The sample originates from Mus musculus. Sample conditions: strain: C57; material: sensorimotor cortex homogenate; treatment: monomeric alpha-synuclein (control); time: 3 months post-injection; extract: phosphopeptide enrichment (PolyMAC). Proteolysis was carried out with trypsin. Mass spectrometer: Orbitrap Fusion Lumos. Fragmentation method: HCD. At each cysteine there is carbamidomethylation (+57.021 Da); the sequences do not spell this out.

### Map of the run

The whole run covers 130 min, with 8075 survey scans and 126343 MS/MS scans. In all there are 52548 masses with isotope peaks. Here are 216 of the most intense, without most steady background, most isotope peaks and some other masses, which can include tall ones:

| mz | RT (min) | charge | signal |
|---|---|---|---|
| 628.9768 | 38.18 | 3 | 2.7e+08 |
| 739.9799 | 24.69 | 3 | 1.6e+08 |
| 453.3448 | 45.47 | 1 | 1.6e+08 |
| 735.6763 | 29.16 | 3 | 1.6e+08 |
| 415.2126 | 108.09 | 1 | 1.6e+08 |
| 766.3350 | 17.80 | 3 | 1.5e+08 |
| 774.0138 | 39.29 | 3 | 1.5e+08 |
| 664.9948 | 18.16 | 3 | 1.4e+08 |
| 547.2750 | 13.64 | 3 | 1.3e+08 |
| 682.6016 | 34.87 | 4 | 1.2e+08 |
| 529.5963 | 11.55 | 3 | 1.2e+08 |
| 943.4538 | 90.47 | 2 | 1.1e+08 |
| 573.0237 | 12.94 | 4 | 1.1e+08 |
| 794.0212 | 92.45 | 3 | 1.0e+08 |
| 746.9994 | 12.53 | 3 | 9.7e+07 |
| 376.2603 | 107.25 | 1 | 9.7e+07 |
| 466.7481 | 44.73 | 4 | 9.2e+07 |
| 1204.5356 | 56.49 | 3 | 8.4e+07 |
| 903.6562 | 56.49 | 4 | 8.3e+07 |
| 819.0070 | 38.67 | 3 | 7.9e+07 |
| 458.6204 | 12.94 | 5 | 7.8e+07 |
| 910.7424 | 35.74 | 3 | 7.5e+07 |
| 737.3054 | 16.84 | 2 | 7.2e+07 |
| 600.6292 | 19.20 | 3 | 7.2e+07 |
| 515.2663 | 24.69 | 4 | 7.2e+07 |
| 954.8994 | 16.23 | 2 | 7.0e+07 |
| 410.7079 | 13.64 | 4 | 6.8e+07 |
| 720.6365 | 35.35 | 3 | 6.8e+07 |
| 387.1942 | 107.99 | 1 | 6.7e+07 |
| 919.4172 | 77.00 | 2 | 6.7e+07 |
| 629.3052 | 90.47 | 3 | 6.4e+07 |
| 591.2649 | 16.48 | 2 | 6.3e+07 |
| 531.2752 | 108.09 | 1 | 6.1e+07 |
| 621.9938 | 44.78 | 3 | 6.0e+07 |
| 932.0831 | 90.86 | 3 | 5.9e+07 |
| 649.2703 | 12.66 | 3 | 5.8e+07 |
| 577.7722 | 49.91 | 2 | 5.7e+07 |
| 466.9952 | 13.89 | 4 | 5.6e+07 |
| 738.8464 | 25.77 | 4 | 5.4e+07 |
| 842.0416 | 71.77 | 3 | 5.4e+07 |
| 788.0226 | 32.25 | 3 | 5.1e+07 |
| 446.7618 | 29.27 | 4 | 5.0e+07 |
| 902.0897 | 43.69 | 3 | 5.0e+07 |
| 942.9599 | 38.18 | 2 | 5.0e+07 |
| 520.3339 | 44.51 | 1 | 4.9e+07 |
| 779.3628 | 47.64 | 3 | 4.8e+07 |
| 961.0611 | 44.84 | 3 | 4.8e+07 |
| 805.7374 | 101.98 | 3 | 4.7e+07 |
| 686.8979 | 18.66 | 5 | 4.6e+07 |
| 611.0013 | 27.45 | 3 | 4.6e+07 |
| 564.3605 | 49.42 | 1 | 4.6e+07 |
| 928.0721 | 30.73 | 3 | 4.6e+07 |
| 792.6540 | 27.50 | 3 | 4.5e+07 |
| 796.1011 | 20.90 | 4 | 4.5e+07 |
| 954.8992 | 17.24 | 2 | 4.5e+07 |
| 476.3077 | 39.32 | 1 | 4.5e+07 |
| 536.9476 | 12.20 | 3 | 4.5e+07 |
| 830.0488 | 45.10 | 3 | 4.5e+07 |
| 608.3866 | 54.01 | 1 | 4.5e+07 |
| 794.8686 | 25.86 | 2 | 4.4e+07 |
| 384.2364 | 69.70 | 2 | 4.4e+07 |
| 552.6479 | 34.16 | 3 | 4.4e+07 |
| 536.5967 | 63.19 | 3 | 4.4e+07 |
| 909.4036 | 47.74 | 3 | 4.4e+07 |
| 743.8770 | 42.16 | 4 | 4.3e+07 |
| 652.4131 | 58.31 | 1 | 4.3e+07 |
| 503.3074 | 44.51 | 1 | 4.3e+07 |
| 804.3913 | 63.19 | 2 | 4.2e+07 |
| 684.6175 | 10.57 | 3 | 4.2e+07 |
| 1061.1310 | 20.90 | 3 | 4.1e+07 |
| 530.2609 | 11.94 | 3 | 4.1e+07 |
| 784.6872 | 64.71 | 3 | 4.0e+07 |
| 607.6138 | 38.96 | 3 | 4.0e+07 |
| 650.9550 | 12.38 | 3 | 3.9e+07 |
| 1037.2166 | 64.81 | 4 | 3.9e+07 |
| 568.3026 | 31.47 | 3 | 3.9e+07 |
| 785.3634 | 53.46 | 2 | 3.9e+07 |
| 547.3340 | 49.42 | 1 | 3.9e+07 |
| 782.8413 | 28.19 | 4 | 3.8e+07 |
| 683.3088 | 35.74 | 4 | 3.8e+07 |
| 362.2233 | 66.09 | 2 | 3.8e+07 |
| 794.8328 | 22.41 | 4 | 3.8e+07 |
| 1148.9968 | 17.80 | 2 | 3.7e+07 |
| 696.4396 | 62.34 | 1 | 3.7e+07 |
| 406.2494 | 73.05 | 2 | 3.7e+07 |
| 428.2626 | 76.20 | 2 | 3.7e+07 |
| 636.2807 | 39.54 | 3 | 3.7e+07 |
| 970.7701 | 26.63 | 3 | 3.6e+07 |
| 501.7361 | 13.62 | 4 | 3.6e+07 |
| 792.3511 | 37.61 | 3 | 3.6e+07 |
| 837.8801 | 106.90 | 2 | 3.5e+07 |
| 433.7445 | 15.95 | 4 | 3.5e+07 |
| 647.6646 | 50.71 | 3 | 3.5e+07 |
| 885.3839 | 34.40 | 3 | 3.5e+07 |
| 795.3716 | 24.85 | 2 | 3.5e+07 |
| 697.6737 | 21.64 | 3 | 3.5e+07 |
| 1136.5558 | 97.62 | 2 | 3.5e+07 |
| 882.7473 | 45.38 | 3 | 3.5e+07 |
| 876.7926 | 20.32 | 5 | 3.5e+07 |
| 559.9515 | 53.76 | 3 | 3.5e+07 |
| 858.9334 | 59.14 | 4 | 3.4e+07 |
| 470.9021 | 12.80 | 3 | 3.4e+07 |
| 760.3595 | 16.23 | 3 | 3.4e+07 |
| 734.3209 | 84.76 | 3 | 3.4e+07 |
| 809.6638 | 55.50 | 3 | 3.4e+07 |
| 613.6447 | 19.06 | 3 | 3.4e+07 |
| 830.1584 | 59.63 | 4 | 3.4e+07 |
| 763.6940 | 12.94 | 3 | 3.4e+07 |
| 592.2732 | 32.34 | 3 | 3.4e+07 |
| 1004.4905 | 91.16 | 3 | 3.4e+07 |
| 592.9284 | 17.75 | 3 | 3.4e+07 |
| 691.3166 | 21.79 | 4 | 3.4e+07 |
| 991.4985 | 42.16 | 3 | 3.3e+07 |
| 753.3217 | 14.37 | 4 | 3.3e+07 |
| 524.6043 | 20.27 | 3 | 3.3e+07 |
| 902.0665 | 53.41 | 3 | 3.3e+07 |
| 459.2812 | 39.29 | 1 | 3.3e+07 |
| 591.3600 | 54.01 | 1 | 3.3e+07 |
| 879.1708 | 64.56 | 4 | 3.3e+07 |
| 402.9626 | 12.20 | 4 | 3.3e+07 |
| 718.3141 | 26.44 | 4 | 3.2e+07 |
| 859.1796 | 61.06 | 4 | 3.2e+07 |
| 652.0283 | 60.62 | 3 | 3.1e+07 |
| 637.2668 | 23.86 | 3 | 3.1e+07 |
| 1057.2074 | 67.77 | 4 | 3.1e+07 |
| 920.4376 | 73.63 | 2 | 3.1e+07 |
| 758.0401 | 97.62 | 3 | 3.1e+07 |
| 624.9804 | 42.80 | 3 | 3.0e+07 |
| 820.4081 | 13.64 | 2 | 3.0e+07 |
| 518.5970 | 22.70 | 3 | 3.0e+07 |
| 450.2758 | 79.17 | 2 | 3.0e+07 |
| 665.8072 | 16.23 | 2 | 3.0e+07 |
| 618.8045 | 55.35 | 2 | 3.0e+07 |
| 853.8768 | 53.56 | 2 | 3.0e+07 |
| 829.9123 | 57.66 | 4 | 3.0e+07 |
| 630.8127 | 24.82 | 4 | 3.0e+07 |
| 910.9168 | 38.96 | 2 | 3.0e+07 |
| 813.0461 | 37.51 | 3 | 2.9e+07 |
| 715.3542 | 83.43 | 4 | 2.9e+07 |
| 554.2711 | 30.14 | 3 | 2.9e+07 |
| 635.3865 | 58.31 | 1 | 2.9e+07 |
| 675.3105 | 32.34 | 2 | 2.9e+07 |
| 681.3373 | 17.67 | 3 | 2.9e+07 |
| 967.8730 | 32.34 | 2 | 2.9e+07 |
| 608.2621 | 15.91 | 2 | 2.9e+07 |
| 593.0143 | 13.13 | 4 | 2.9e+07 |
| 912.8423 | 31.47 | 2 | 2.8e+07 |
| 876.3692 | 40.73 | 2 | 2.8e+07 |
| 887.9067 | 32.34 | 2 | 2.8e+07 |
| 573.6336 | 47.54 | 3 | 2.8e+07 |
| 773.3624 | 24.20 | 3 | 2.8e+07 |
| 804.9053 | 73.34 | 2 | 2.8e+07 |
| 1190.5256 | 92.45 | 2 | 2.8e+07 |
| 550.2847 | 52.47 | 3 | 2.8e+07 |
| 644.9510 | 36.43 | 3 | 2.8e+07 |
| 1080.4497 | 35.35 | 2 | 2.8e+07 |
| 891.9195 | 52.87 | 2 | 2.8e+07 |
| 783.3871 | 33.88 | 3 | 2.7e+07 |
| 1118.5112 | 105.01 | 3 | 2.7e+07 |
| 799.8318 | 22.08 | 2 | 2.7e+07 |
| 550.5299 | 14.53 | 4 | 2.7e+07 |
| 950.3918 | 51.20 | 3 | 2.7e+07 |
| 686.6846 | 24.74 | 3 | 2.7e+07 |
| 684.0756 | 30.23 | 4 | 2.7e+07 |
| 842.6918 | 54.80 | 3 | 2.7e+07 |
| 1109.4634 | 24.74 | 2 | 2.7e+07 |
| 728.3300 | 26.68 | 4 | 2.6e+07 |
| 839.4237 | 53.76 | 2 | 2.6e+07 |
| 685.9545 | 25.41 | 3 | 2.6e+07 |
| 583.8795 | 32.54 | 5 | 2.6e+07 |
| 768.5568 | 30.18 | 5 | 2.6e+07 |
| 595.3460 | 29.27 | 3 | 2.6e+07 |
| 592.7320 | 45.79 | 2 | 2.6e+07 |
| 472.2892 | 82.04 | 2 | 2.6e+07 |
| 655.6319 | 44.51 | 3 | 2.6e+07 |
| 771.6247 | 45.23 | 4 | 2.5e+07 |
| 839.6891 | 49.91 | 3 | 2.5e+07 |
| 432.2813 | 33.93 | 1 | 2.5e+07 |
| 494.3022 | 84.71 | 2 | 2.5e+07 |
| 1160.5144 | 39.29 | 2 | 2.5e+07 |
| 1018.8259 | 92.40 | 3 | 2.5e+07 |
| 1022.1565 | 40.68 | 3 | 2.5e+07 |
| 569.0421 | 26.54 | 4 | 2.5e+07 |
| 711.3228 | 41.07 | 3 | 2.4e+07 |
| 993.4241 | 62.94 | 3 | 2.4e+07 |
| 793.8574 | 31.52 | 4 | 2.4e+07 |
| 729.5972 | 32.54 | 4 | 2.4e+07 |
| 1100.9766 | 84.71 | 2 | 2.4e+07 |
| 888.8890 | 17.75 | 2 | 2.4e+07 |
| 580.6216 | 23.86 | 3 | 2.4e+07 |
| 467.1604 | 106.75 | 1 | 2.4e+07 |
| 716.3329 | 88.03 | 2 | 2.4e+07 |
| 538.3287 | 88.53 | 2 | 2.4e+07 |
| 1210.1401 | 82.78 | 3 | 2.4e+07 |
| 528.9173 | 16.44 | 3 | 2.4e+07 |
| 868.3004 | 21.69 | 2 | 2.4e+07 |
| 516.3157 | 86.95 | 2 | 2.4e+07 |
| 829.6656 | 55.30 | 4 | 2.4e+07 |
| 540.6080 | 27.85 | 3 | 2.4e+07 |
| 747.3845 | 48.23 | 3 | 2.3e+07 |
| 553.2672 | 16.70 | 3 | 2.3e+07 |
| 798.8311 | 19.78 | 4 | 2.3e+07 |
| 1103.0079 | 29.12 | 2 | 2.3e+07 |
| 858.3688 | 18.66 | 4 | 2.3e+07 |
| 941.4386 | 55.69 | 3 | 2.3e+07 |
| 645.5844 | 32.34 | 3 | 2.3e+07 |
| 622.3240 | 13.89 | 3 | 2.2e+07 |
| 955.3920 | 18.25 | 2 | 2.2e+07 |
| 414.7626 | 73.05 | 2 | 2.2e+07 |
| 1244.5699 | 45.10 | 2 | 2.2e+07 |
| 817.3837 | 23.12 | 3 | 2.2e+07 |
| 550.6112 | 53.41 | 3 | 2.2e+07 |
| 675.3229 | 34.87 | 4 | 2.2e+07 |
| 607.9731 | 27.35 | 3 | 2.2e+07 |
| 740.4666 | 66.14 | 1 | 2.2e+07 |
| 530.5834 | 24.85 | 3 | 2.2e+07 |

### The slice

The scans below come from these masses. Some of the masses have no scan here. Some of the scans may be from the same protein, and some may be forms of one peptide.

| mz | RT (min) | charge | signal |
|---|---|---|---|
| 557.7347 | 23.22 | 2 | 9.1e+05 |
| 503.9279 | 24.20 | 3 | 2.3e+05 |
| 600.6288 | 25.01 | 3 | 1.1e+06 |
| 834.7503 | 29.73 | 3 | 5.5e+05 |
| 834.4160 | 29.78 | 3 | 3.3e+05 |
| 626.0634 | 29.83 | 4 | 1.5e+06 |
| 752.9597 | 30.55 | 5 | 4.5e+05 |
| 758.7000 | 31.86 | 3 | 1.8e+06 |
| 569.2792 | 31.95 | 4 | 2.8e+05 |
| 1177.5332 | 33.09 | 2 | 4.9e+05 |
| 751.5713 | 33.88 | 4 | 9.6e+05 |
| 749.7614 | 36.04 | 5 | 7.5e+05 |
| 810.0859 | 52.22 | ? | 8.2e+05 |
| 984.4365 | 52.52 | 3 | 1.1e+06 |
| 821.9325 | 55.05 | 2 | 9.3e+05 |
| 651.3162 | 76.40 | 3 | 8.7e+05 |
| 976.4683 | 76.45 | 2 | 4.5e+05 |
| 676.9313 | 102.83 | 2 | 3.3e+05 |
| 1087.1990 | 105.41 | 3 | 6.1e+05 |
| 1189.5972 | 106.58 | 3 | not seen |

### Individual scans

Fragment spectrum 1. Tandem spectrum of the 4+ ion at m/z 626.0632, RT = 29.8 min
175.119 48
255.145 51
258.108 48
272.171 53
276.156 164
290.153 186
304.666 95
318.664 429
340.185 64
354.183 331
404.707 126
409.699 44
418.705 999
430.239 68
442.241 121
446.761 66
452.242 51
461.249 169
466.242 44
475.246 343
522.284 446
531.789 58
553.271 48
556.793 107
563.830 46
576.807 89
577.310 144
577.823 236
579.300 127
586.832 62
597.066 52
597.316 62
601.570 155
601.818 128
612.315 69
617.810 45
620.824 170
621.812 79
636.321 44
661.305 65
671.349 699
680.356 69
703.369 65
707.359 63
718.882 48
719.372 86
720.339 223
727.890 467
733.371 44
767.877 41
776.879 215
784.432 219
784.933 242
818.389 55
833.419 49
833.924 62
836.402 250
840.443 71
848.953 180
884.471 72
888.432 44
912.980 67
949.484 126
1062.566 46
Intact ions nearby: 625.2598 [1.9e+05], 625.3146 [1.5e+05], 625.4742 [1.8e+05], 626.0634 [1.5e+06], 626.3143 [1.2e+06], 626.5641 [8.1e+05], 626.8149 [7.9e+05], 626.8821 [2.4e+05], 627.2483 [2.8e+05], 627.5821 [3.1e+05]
Explained peaks:
ion	m/z
b8++	418.705
y13-H3PO4++	671.349
y14-H3PO4++	727.890
y10++	522.284
b6++	318.664
b9++	475.246
b7++	354.183
b8	836.402
y15-H3PO4++ iso1	784.933
y13++	720.339
y15-H3PO4++	784.432
y14++	776.879
b5++	290.153
y16-H3PO4++	848.953
y12-H3PO4++	620.824
parent-H3PO4++++	601.570
parent-H3PO4++++ iso1	601.818
b5	579.300
b9	949.484
b4	442.241
y11-H3PO4++	556.793
y17-H3PO4++	884.471
y4	430.239
y18-H3PO4++	912.980
y7	703.369
b7	707.359
y15++ iso1	833.924
b10++	531.789
b8-H2O	818.389
y2	272.171
y2-NH3	255.145
y15++	833.419
y1	175.119
GAE internal	258.108
b10	1062.566
b8-H2O++	409.699
b6	636.321
b9-H2O++	466.242
y14-H2O++	767.877
Sequence: ARVDHGAEIITQS[+79.9663]PSRSSVASPR
ID confidence: almost certain

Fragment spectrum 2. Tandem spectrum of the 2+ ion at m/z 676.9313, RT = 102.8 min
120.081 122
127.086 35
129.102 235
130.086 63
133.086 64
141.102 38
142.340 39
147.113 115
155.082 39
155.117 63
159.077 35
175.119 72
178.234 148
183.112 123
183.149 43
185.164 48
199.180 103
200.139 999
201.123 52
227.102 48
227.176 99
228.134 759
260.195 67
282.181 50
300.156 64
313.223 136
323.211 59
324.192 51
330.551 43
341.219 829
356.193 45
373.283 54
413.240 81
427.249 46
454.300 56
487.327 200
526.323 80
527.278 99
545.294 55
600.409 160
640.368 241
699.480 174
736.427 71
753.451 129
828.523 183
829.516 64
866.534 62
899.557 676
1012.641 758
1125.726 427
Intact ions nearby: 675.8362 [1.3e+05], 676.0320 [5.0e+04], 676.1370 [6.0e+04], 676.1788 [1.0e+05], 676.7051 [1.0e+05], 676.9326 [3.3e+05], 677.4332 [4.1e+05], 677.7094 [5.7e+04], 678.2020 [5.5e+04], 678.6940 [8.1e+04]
Explained peaks:
ion	m/z
a2	200.139
b3	341.219
b2	228.134
y9	1012.641
y8	899.557
y10	1125.726
y1-H2O	129.102
y4	487.327
y7	828.523
y6	699.480
y5	600.409
a3	313.223
b7	753.451
y1	147.113
LL-CO internal	199.180
LL internal	227.176
LAEV internal	413.240
b7-NH3	736.427
y2	260.195
AEV internal	300.156
y1-NH3	130.086
b8	866.534
b3-H2O	323.211
b4	454.300
y3	373.283
b3-NH3	324.192
Sequence: NLLLAEVINIIK
ID confidence: almost certain

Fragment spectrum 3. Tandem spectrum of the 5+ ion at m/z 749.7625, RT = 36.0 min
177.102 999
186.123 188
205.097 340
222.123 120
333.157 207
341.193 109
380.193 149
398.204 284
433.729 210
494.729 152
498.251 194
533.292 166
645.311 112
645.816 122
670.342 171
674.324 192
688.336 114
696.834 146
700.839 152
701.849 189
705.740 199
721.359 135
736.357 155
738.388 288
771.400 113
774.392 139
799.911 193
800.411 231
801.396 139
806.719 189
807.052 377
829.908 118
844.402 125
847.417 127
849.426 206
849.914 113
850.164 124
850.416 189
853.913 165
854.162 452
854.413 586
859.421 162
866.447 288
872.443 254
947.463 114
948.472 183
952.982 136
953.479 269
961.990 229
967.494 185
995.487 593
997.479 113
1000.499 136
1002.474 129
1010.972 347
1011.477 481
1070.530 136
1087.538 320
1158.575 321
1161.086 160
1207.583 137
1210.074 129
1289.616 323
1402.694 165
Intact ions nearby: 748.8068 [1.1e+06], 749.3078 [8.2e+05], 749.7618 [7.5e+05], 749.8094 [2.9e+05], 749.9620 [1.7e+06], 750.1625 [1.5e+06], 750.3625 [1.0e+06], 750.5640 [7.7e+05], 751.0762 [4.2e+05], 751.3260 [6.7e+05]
Explained peaks:
ion	m/z
a2	177.102
b8-NH3	854.413
y18++ iso1	1011.477
y22+++ iso1	807.052
y18++	1010.972
b2	205.097
y11	1289.616
y10	1158.575
y9	1087.538
PTAQ internal	398.204
y7	872.443
y14++ iso1	800.411
y18-H3PO4++	961.990
b3	333.157
y14++	799.911
y18+++	674.324
y22+++	806.719
y12++	701.849
GK internal	186.123
y5	670.342
y4	533.292
y12	1402.694
b16-H2O++	853.913
y8	1000.499
b10	1070.530
y18-NH3++	1002.474
y11++ iso1	645.816
y6	771.400
y11++	645.311
PSR internal	341.193
Sequence: GFQPSRPTAQQEPDGKPASS[+79.9663]PVIMASQTTHKEEK
ID confidence: more likely than not
Not ruled out: GFQPSRPTAQQEPDGKPAS[+79.9663]SPVIMASQTTHKEEK, less likely

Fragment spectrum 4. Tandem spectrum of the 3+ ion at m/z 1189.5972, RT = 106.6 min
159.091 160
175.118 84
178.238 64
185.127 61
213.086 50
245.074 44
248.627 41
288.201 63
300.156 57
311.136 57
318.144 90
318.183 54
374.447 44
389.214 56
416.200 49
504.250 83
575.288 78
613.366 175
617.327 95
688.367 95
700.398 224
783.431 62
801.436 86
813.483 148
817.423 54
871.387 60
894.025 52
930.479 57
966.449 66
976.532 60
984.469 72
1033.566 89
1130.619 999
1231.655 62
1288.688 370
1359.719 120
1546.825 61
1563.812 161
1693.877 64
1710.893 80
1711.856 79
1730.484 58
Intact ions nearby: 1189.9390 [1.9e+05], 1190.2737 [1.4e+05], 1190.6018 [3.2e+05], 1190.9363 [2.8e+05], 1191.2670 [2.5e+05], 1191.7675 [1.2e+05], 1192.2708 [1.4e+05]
Explained peaks:
ion	m/z
y10	1130.619
y12	1288.688
y6	700.398
y5	613.366
y15	1563.812
W immonium	159.091
y7	813.483
y13	1359.719
b7	688.367
b6	617.327
PGY internal	318.144
y9	1033.566
b8	801.436
y1	175.118
b5	504.250
y16	1710.893
y16-NH3	1693.877
y2	288.201
y11	1231.655
b8-H2O	783.431
b2	185.127
y8	976.532
b9	930.479
b3	300.156
FGL internal	318.183
Sequence: LADFGLAIEVQGEQQAWFGFAGTPGYLSPEVLR
ID confidence: highly likely

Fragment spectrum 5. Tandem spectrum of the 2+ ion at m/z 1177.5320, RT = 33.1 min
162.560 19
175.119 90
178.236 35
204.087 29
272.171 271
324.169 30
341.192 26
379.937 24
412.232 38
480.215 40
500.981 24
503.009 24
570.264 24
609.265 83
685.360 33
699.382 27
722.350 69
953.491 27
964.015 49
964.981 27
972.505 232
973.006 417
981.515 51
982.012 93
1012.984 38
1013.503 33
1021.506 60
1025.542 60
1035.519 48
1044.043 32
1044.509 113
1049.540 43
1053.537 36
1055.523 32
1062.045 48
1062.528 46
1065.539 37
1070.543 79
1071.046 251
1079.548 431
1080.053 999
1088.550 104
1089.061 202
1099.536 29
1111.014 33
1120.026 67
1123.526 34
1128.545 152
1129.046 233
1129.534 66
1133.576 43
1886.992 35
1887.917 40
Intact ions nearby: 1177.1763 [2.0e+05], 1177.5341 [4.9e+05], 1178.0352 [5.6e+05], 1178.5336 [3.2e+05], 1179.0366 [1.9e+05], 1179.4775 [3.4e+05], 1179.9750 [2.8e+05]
Explained peaks:
ion	m/z
y2	272.171
parent-H3PO4++ iso1	1129.046
parent-H3PO4++	1128.545
y1	175.119
b6	609.265
b7	722.350
y19-H3PO4++	1021.506
y10-H3PO4	1025.542
b5	480.215
y4-H3PO4	412.232
y10	1123.526
y7-H3PO4	685.360
a3	324.169
y3-H3PO4	341.192
Sequence: VDHGAEIITQS[+79.9663]PSRSSVAS[+79.9663]PR
ID confidence: more likely than not
Not ruled out: VDHGAEIIT[+79.9663]QSPSRSSVAS[+79.9663]PR, less likely; VDHGAEIITQS[+79.9663]PSRSS[+79.9663]VASPR, less likely; VDHGAEIITQS[+79.9663]PSRS[+79.9663]SVASPR, less likely

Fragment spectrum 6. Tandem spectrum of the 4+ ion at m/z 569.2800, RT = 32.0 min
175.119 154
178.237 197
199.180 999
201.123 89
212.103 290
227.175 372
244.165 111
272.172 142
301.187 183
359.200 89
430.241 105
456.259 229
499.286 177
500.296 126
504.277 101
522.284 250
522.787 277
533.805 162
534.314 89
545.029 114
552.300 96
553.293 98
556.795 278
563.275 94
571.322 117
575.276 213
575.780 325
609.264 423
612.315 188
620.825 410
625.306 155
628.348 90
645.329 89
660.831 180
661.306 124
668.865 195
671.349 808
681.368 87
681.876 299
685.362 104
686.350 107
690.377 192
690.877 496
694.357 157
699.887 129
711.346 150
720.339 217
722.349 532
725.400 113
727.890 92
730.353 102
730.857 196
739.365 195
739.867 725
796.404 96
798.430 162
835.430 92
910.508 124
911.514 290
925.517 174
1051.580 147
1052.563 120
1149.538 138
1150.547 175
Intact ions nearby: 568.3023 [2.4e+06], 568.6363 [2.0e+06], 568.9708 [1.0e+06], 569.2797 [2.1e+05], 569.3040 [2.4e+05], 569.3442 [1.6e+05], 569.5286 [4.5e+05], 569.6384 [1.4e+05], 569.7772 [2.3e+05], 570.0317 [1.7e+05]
Relative to scan 1, the neutral mass is about 227.13 Da lighter. The peaks in common include that scan's y1, y2, y4, y10++ and y13++. Shifted by that mass: scan 1's b8 to 609.264 (b6 here), b9 to 722.349 (b7 here), b10 to 835.430 (b8 here).
Explained peaks:
ion	m/z
y13-H3PO4++	671.349
b7	722.349
b6	609.264
y12-H3PO4++	620.825
y11-H3PO4++	556.795
y10++ iso1	522.787
y10++	522.284
y13++	720.339
a7	694.357
y1	175.119
y2	272.172
y12-NH3++	661.306
y7-NH3	686.350
y4	430.241
y7-H2O	685.362
y14-H3PO4++	727.890
b8	835.430
y3	359.200
Sequence: VDHGAEIITQS[+79.9663]PSRSSVASPR
ID confidence: almost certain

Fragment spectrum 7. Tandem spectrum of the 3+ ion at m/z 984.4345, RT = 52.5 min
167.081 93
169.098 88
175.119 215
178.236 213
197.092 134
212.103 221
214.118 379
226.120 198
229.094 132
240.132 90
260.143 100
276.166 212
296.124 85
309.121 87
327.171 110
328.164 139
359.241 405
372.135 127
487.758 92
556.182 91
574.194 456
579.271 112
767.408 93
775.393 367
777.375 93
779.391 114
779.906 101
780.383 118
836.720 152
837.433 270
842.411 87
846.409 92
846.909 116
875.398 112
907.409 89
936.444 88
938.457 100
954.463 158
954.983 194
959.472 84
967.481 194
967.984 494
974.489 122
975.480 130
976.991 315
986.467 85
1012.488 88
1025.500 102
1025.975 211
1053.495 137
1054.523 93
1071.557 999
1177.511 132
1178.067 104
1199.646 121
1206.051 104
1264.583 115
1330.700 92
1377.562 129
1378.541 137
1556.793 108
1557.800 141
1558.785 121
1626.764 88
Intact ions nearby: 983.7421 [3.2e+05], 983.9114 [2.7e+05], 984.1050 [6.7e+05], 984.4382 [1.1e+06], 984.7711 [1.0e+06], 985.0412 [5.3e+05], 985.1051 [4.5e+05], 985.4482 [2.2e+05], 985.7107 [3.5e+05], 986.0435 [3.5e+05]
Explained peaks:
ion	m/z
y9	1071.557
PGGCSD internal	574.194
y3	359.241
b2	214.118
y7	837.433
PGG internal	212.103
y1	175.119
y13 iso1	1557.800
b3	328.164
b2-NH3	197.092
PGGC internal	372.135
y8	974.489
y10	1199.646
y13	1556.793
y9-NH3	1054.523
y8++	487.758
y11	1330.700
Sequence: VNNPGGCSDPQTS[+79.9663]PEMKPHSYLDAIR as its M+1 isotope
ID confidence: about even
Not ruled out: VNNPGGCS[+79.9663]DPQTSPEMKPHSYLDAIR as its M+1 isotope, less likely; VNNPGGCSDPQT[+79.9663]SPEMKPHSYLDAIR as its M+1 isotope, less likely

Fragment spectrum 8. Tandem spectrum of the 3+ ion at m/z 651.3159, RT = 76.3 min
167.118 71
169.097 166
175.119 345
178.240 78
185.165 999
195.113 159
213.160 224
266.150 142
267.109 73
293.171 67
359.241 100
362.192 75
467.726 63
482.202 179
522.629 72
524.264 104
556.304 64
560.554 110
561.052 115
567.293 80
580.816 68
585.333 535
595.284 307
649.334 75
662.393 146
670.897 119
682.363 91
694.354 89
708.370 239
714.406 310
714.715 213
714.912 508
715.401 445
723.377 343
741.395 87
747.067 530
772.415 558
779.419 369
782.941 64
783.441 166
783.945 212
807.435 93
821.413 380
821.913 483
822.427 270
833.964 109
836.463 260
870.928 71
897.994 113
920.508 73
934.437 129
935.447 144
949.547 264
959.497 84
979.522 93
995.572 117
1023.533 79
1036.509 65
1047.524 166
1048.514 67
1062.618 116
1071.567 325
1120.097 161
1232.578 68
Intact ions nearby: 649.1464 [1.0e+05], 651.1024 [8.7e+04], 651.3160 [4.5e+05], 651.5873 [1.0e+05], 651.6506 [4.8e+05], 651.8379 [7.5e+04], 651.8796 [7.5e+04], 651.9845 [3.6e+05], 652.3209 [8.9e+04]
Explained peaks:
ion	m/z
a2	185.165
y5	585.333
y14-H3PO4++ iso1	821.913
y14-H3PO4++	821.413
y1	175.119
b2	213.160
SQEH internal	482.202
y9-H3PO4	1047.524
y8-H3PO4 iso1	935.447
y8-H3PO4	934.437
y9-H3PO4++	524.264
y3	359.241
b7	807.435
b6	694.354
y11-H3PO4++	649.334
b8	920.508
y15-H3PO4++	870.928
y10-H3PO4++	580.816
y5++	293.171
y8-H3PO4++	467.726
Sequence: LVSQEHLLLS[+79.9663]S[+79.9663]PEALR
ID confidence: almost certain

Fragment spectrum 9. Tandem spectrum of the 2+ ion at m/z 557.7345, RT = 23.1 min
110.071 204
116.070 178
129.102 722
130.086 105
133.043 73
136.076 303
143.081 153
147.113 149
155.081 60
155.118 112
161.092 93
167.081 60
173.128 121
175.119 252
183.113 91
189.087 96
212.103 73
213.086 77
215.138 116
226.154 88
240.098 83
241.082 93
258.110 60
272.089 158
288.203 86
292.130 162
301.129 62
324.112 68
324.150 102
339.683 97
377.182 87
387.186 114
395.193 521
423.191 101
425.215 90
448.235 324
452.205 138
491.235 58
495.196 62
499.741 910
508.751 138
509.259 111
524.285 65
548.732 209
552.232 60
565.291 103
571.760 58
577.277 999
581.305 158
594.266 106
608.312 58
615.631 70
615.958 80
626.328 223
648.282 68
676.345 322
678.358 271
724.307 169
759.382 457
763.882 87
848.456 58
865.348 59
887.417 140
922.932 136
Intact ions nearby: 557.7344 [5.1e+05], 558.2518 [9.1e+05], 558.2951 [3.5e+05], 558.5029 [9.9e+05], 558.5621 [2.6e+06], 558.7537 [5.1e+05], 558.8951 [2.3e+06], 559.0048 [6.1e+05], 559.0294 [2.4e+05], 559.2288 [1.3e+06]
Explained peaks:
ion	m/z
y4	577.277
y6-H3PO4	759.382
y3	448.235
y5	676.345
y1	175.119
parent-H2O++	548.732
parent-H3PO4++	508.751
b2-NH3	241.082
y2	288.203
b2-H2O	240.098
C(cam) immonium	133.043
b2	258.110
Sequence: QET[+79.9663]VECLR
ID confidence: almost certain

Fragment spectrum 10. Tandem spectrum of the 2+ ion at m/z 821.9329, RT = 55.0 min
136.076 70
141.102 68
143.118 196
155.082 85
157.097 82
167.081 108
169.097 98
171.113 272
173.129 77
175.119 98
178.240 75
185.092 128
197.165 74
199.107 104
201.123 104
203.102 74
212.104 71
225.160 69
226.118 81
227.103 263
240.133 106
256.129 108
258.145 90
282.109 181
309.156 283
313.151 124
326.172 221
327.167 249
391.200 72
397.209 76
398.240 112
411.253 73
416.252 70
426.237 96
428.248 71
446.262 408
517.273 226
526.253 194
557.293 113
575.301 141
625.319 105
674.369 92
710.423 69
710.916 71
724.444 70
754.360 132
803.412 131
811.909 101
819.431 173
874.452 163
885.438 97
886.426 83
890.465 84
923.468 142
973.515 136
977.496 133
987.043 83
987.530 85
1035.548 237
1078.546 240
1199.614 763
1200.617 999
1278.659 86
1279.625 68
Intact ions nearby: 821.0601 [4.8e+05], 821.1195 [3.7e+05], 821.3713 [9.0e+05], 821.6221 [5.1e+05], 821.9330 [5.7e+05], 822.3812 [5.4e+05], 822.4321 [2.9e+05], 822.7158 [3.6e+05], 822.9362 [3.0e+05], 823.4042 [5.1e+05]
Explained peaks:
ion	m/z
y11 iso1	1200.617
y11	1199.614
y4	446.262
b2	171.113
b4-H2O	327.167
VPE internal	326.172
a2	143.118
PEVAE internal	526.253
y8	874.452
y5	575.301
y9	973.515
y7	803.412
y5-H2O	557.293
b3-H2O	240.133
PEVAEV internal	625.319
b5-H2O	426.237
y6	674.369
b3	258.145
PEVA internal	397.209
y4-H2O	428.248
Sequence: GLSSVPEVAEVEPTTK
ID confidence: almost certain

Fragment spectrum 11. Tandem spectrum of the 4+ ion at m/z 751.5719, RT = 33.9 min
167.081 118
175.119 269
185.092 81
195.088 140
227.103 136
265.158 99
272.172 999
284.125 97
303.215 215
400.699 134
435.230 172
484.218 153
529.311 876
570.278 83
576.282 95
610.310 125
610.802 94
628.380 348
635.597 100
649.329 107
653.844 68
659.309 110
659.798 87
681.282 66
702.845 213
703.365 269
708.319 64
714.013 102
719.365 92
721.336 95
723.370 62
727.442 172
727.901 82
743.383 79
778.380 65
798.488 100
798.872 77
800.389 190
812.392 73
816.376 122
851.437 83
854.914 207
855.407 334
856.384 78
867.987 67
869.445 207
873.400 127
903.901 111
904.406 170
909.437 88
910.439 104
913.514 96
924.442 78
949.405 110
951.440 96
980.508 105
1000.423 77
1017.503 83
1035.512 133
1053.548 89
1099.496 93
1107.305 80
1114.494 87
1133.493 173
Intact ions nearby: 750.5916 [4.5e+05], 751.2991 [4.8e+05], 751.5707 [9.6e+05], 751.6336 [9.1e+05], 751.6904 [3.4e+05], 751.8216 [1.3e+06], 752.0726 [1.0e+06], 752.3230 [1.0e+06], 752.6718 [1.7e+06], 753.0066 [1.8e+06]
Explained peaks:
ion	m/z
y4	529.311
y5	628.380
y1	175.119
y2	303.215
y6	727.442
y17-H3PO4++ iso1	904.406
y17-H3PO4++	903.901
y7	798.488
y17+++	635.597
y4++	265.158
GPE internal	284.125
y8	913.514
Sequence: ENGKSEAVGPEPGS[+79.9663]S[+79.9663]GEETSDAVVPEKR as its M+1 isotope
ID confidence: less likely
Not ruled out: EN[+0.9840]GKS[+79.9663]EAVGPEPGS[+79.9663]SGEETSDAVVPEKR, less likely; ENGKSEAVGPEPGSSGEET[+79.9663]S[+79.9663]DAVVPEKR as its M+1 isotope, less likely; ENGKSEAVGPEPGS[+79.9663]SGEETS[+79.9663]DAVVPEKR as its M+1 isotope, less likely

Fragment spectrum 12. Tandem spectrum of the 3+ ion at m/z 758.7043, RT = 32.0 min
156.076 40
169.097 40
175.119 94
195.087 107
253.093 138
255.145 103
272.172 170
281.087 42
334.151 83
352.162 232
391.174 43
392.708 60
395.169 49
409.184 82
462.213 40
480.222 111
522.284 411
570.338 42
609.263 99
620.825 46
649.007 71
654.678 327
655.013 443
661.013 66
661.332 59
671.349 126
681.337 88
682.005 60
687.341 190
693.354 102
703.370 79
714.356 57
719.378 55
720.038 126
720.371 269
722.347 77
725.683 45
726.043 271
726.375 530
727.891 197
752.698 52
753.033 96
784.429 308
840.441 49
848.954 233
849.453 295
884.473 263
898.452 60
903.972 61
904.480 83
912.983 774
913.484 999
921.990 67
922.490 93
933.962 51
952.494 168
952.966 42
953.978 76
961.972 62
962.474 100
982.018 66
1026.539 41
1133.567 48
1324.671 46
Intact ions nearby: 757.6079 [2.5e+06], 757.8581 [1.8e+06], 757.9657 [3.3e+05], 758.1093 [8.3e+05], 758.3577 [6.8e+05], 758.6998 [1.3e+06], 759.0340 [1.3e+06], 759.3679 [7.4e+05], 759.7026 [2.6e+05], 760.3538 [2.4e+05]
Same neutral mass as scan 6, at another charge and at about the same time. The peaks in common include that scan's b6, b7, y1, y2 and y10++.
Explained peaks:
ion	m/z
y18-H3PO4++ iso1	913.484
y18-H3PO4++	912.983
parent-H3PO4+++ iso1	726.375
y10++	522.284
y15-H3PO4++	784.429
y16-H3PO4++ iso1	849.453
parent-H3PO4+++	726.043
y17-H3PO4++	884.473
y16-H3PO4++	848.954
b3	352.162
y14-H3PO4++	727.891
y19+++	687.341
y2	272.172
DH internal	253.093
y13-H3PO4++	671.349
b5	480.222
HG internal	195.087
y2-NH3	255.145
y18++ iso1	962.474
b6	609.263
parent-NH3+++	753.033
y1	175.119
b3-H2O	334.151
b4	409.184
y7	703.370
b7	722.347
y18++	961.972
parent-H2O+++	752.698
HGAE internal	395.169
b11-H3PO4	1133.567
y12-H3PO4++	620.825
y20+++	725.683
b4-H2O	391.174
y10-NH3	1026.539
b5-H2O	462.213
Sequence: VDHGAEIITQS[+79.9663]PSRSSVASPR
ID confidence: highly likely

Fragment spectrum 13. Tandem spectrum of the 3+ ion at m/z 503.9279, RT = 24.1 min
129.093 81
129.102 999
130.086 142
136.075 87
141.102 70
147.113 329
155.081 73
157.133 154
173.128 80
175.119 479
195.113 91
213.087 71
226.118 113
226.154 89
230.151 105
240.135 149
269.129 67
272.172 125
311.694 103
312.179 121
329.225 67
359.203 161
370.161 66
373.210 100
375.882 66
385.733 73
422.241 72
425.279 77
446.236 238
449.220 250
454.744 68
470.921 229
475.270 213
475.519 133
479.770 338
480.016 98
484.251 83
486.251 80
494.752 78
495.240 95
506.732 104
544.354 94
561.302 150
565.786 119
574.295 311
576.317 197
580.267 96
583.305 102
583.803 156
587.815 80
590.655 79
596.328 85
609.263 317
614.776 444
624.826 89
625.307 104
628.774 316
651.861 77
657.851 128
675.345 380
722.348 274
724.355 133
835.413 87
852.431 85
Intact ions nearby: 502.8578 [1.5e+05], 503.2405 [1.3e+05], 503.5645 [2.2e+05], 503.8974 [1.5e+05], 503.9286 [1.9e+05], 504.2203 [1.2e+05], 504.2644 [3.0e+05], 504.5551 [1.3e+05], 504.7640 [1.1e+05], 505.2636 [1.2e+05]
Against scan 6, this peptide measures about 764.33 Da lighter. Shared peaks include scan 6's b6, b7 and y1.
Explained peaks:
ion	m/z
y1	175.119
y6	675.345
b6	609.263
y5	574.295
b7	722.348
y4	446.236
y3	359.203
Sequence: VDHGAEIITQSPSR
ID confidence: almost certain

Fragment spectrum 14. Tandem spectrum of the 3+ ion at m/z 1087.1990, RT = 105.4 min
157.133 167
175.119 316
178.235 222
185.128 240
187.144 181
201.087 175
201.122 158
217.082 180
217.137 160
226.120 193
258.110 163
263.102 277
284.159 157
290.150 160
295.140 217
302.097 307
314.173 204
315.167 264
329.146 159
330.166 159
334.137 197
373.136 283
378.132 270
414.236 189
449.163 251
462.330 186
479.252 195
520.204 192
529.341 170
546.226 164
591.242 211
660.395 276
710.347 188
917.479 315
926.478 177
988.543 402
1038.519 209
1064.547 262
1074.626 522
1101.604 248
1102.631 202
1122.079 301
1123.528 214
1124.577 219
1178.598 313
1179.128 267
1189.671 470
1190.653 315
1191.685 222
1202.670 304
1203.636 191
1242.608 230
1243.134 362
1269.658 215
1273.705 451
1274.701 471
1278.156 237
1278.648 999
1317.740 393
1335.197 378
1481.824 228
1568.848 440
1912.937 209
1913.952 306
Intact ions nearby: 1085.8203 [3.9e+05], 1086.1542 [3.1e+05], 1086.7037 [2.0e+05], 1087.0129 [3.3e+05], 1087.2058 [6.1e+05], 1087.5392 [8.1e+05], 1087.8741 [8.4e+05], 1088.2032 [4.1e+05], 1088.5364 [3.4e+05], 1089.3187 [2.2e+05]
Explained peaks:
ion	m/z
y13 iso1	1274.701
y13	1273.705
y10	988.543
y9	917.479
y12	1202.670
b3	315.167
y11	1101.604
y21++	1124.577
b4	414.236
b2	201.122
Sequence: LSNVSS[+79.9663]SGSINLLES[+79.9663]PQLATLAEDVTAALAK
ID confidence: less likely
Not ruled out: LSNVSSS[+79.9663]GSINLLES[+79.9663]PQLATLAEDVTAALAK, less likely; LSNVS[+79.9663]SSGSINLLES[+79.9663]PQLATLAEDVTAALAK, less likely; LSNVSSSGS[+79.9663]INLLES[+79.9663]PQLATLAEDVTAALAK, less likely

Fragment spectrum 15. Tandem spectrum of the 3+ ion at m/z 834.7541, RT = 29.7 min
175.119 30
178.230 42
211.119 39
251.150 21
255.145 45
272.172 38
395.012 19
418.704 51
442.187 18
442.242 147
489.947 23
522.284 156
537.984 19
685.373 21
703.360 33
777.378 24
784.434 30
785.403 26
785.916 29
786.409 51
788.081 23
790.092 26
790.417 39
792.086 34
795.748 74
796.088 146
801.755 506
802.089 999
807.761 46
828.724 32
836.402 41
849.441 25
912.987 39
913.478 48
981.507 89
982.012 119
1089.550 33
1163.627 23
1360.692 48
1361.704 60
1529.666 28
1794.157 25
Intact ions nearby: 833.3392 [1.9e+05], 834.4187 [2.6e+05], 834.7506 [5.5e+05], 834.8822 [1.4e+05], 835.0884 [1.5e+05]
Explained peaks:
ion	m/z
parent-H3PO4+++ iso1	802.089
parent-H3PO4+++	801.755
y10++	522.284
b4	442.242
y19-H3PO4++ iso1	982.012
y19-H3PO4++	981.507
b13-H3PO4 iso1	1361.704
b8++	418.704
b13-H3PO4	1360.692
y2-NH3	255.145
b8	836.402
b2-NH3	211.119
y18-H3PO4++	912.987
y2	272.172
y15-H3PO4++	784.434
y1	175.119
b11	1163.627
Sequence: ARVDHGAEIITQS[+79.9663]PSRSSVASPR as its M+1 isotope
ID confidence: highly likely

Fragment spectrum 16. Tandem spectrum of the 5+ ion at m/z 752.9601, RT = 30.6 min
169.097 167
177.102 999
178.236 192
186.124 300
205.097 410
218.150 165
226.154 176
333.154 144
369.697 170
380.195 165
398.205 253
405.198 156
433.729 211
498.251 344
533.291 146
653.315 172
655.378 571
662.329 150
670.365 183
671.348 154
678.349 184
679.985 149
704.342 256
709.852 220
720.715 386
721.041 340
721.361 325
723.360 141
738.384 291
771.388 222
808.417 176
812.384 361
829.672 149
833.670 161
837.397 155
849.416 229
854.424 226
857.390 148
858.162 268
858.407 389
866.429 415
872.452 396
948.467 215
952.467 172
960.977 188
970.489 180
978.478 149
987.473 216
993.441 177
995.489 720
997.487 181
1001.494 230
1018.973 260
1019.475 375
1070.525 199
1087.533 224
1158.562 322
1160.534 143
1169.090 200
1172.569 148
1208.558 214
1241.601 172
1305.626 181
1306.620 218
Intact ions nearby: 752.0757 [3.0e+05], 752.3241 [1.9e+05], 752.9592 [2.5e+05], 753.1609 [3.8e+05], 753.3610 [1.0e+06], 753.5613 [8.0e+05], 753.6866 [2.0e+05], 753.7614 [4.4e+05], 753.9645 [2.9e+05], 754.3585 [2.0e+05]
Explained peaks:
ion	m/z
a2	177.102
b2	205.097
y7	872.452
y18++ iso1	1019.475
y10	1158.562
y18++	1018.973
b13-NH3++	704.342
PTAQ internal	398.205
b8-NH3	854.424
y9	1087.533
y6	771.388
y12++	709.852
y11 iso1	1306.620
y22-H2O++	1208.558
b10	1070.525
y5	670.365
y11	1305.626
y11++	653.315
y3	405.198
y4	533.291
b3	333.154
y21-NH3++	1160.534
Sequence: GFQPSRPTAQQEPDGKPASS[+79.9663]PVIM[+15.9949]ASQTTHKEEK
ID confidence: more likely than not
Not ruled out: GFQPSRPTAQQEPDGKPAS[+79.9663]SPVIM[+15.9949]ASQTTHKEEK, less likely

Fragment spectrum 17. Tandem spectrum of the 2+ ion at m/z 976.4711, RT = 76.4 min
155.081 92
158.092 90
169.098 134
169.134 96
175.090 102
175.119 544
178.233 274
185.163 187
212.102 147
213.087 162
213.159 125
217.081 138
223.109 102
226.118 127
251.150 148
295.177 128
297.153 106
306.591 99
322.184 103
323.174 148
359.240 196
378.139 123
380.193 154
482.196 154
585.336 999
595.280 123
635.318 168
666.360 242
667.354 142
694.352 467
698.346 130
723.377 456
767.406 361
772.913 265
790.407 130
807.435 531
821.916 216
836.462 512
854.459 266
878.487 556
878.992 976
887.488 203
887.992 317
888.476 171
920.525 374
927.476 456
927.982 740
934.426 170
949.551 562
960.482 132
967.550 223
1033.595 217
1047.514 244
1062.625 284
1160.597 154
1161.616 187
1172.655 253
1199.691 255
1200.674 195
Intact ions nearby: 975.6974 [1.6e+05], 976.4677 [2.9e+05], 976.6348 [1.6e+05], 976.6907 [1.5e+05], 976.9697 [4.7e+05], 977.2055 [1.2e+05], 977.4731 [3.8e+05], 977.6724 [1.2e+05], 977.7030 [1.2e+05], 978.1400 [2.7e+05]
Same neutral mass as scan 8, in a different charge state and at about the same time. The peaks in common include scan 8's b2, b6, b7, b8, y1, y3 and y5.
Explained peaks:
ion	m/z
y5	585.336
parent-H3PO4++ iso1	927.982
y1	175.119
b7	807.435
b6	694.352
parent-H3PO4++	927.476
b8	920.525
y9-H3PO4	1047.514
a6	666.360
b9	1033.595
y3	359.240
a2	185.163
b11-H3PO4++	635.318
SQEH internal	482.196
y10-H3PO4	1160.597
EHL internal	380.193
b7-NH3	790.407
b2	213.159
y1-NH3	158.092
Sequence: LVSQEHLLLS[+79.9663]S[+79.9663]PEALR
ID confidence: almost certain

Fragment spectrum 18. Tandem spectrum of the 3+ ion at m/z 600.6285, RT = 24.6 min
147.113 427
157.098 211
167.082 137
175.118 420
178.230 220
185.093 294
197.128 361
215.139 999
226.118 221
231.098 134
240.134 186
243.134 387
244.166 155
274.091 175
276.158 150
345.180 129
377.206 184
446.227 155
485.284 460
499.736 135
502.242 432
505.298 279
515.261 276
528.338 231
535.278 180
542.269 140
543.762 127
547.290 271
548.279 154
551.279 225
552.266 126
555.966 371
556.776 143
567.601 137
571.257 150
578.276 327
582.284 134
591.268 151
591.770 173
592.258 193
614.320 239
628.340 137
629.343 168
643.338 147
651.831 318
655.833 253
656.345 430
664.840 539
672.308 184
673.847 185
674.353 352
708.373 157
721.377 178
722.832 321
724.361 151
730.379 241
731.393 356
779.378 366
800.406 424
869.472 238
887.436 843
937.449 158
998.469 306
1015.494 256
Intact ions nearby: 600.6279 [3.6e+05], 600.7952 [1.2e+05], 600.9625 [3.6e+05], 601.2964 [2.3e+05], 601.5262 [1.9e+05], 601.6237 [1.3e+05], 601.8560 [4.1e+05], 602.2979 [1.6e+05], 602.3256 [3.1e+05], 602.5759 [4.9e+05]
Explained peaks:
ion	m/z
a2	215.139
y1	147.113
b2	243.134
y13++	779.378
y6	731.393
y12++	722.832
y4	505.298
y13-H3PO4++	730.379
y12-H3PO4++	673.847
y11++	672.308
y3	377.206
TTKD internal	446.227
y2	276.158
TKD internal	345.180
Sequence: ELITTKDTS[+79.9663]PEKTEK
ID confidence: highly likely

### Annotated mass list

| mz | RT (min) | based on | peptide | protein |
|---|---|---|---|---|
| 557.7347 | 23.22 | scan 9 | QET[+79.9663]VECLR | Camk2g |
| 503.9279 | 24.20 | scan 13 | VDHGAEIITQSPSR | Map2 |
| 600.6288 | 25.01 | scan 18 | ELITTKDTS[+79.9663]PEKTEK | Map2 |
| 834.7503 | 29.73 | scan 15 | ARVDHGAEIITQS[+79.9663]PSRSSVASPR as its M+1 isotope | Map2 |
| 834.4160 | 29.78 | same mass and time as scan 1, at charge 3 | ARVDHGAEIITQS[+79.9663]PSRSSVASPR | Map2 |
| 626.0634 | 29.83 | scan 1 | ARVDHGAEIITQS[+79.9663]PSRSSVASPR | Map2 |
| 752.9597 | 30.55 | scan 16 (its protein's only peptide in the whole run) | GFQPSRPTAQQEPDGKPASS[+79.9663]PVIM[+15.9949]ASQTTHKEEK (site uncertain) | Copb2 (rests on one peptide) |
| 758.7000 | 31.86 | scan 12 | VDHGAEIITQS[+79.9663]PSRSSVASPR | Map2 |
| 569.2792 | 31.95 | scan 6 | VDHGAEIITQS[+79.9663]PSRSSVASPR | Map2 |
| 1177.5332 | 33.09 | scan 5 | VDHGAEIITQS[+79.9663]PSRSSVAS[+79.9663]PR (site uncertain) | Map2 |
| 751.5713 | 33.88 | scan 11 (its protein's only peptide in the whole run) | ENGKSEAVGPEPGS[+79.9663]S[+79.9663]GEETSDAVVPEKR as its M+1 isotope (only a guess) | Fam13c, if the peptide is right (rests on one peptide) |
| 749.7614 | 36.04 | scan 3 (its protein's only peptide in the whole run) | GFQPSRPTAQQEPDGKPASS[+79.9663]PVIMASQTTHKEEK (site uncertain) | Copb2 (rests on one peptide) |
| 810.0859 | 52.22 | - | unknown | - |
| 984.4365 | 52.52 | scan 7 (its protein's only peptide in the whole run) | VNNPGGCSDPQTS[+79.9663]PEMKPHSYLDAIR as its M+1 isotope (site uncertain) | Mkrn2 (rests on one peptide) |
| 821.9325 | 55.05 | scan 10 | GLSSVPEVAEVEPTTK | Map2 |
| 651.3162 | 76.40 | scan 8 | LVSQEHLLLS[+79.9663]S[+79.9663]PEALR | Shisa7 |
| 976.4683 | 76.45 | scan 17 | LVSQEHLLLS[+79.9663]S[+79.9663]PEALR | Shisa7 |
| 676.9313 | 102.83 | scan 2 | NLLLAEVINIIK | Abat |
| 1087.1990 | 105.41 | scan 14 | LSNVSS[+79.9663]SGSINLLES[+79.9663]PQLATLAEDVTAALAK (site uncertain) | Map2 |
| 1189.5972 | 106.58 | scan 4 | LADFGLAIEVQGEQQAWFGFAGTPGYLSPEVLR | Camk2g |

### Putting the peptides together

- Scans 1, 5, 6, 10, 12, 13, 14, 15 and 18: 6 peptides of Microtubule-associated protein 2 (Map2, P20357). These scans cover residues 1005-1035, 1771-1793 and 1795-1825 of its 1828 residues.
- Scans 4 and 9: 2 peptides of Calcium/calmodulin-dependent protein kinase type II subunit gamma (Camk2g, Q923T9). These scans cover residues 155-187 and 285-292 of its 529 residues.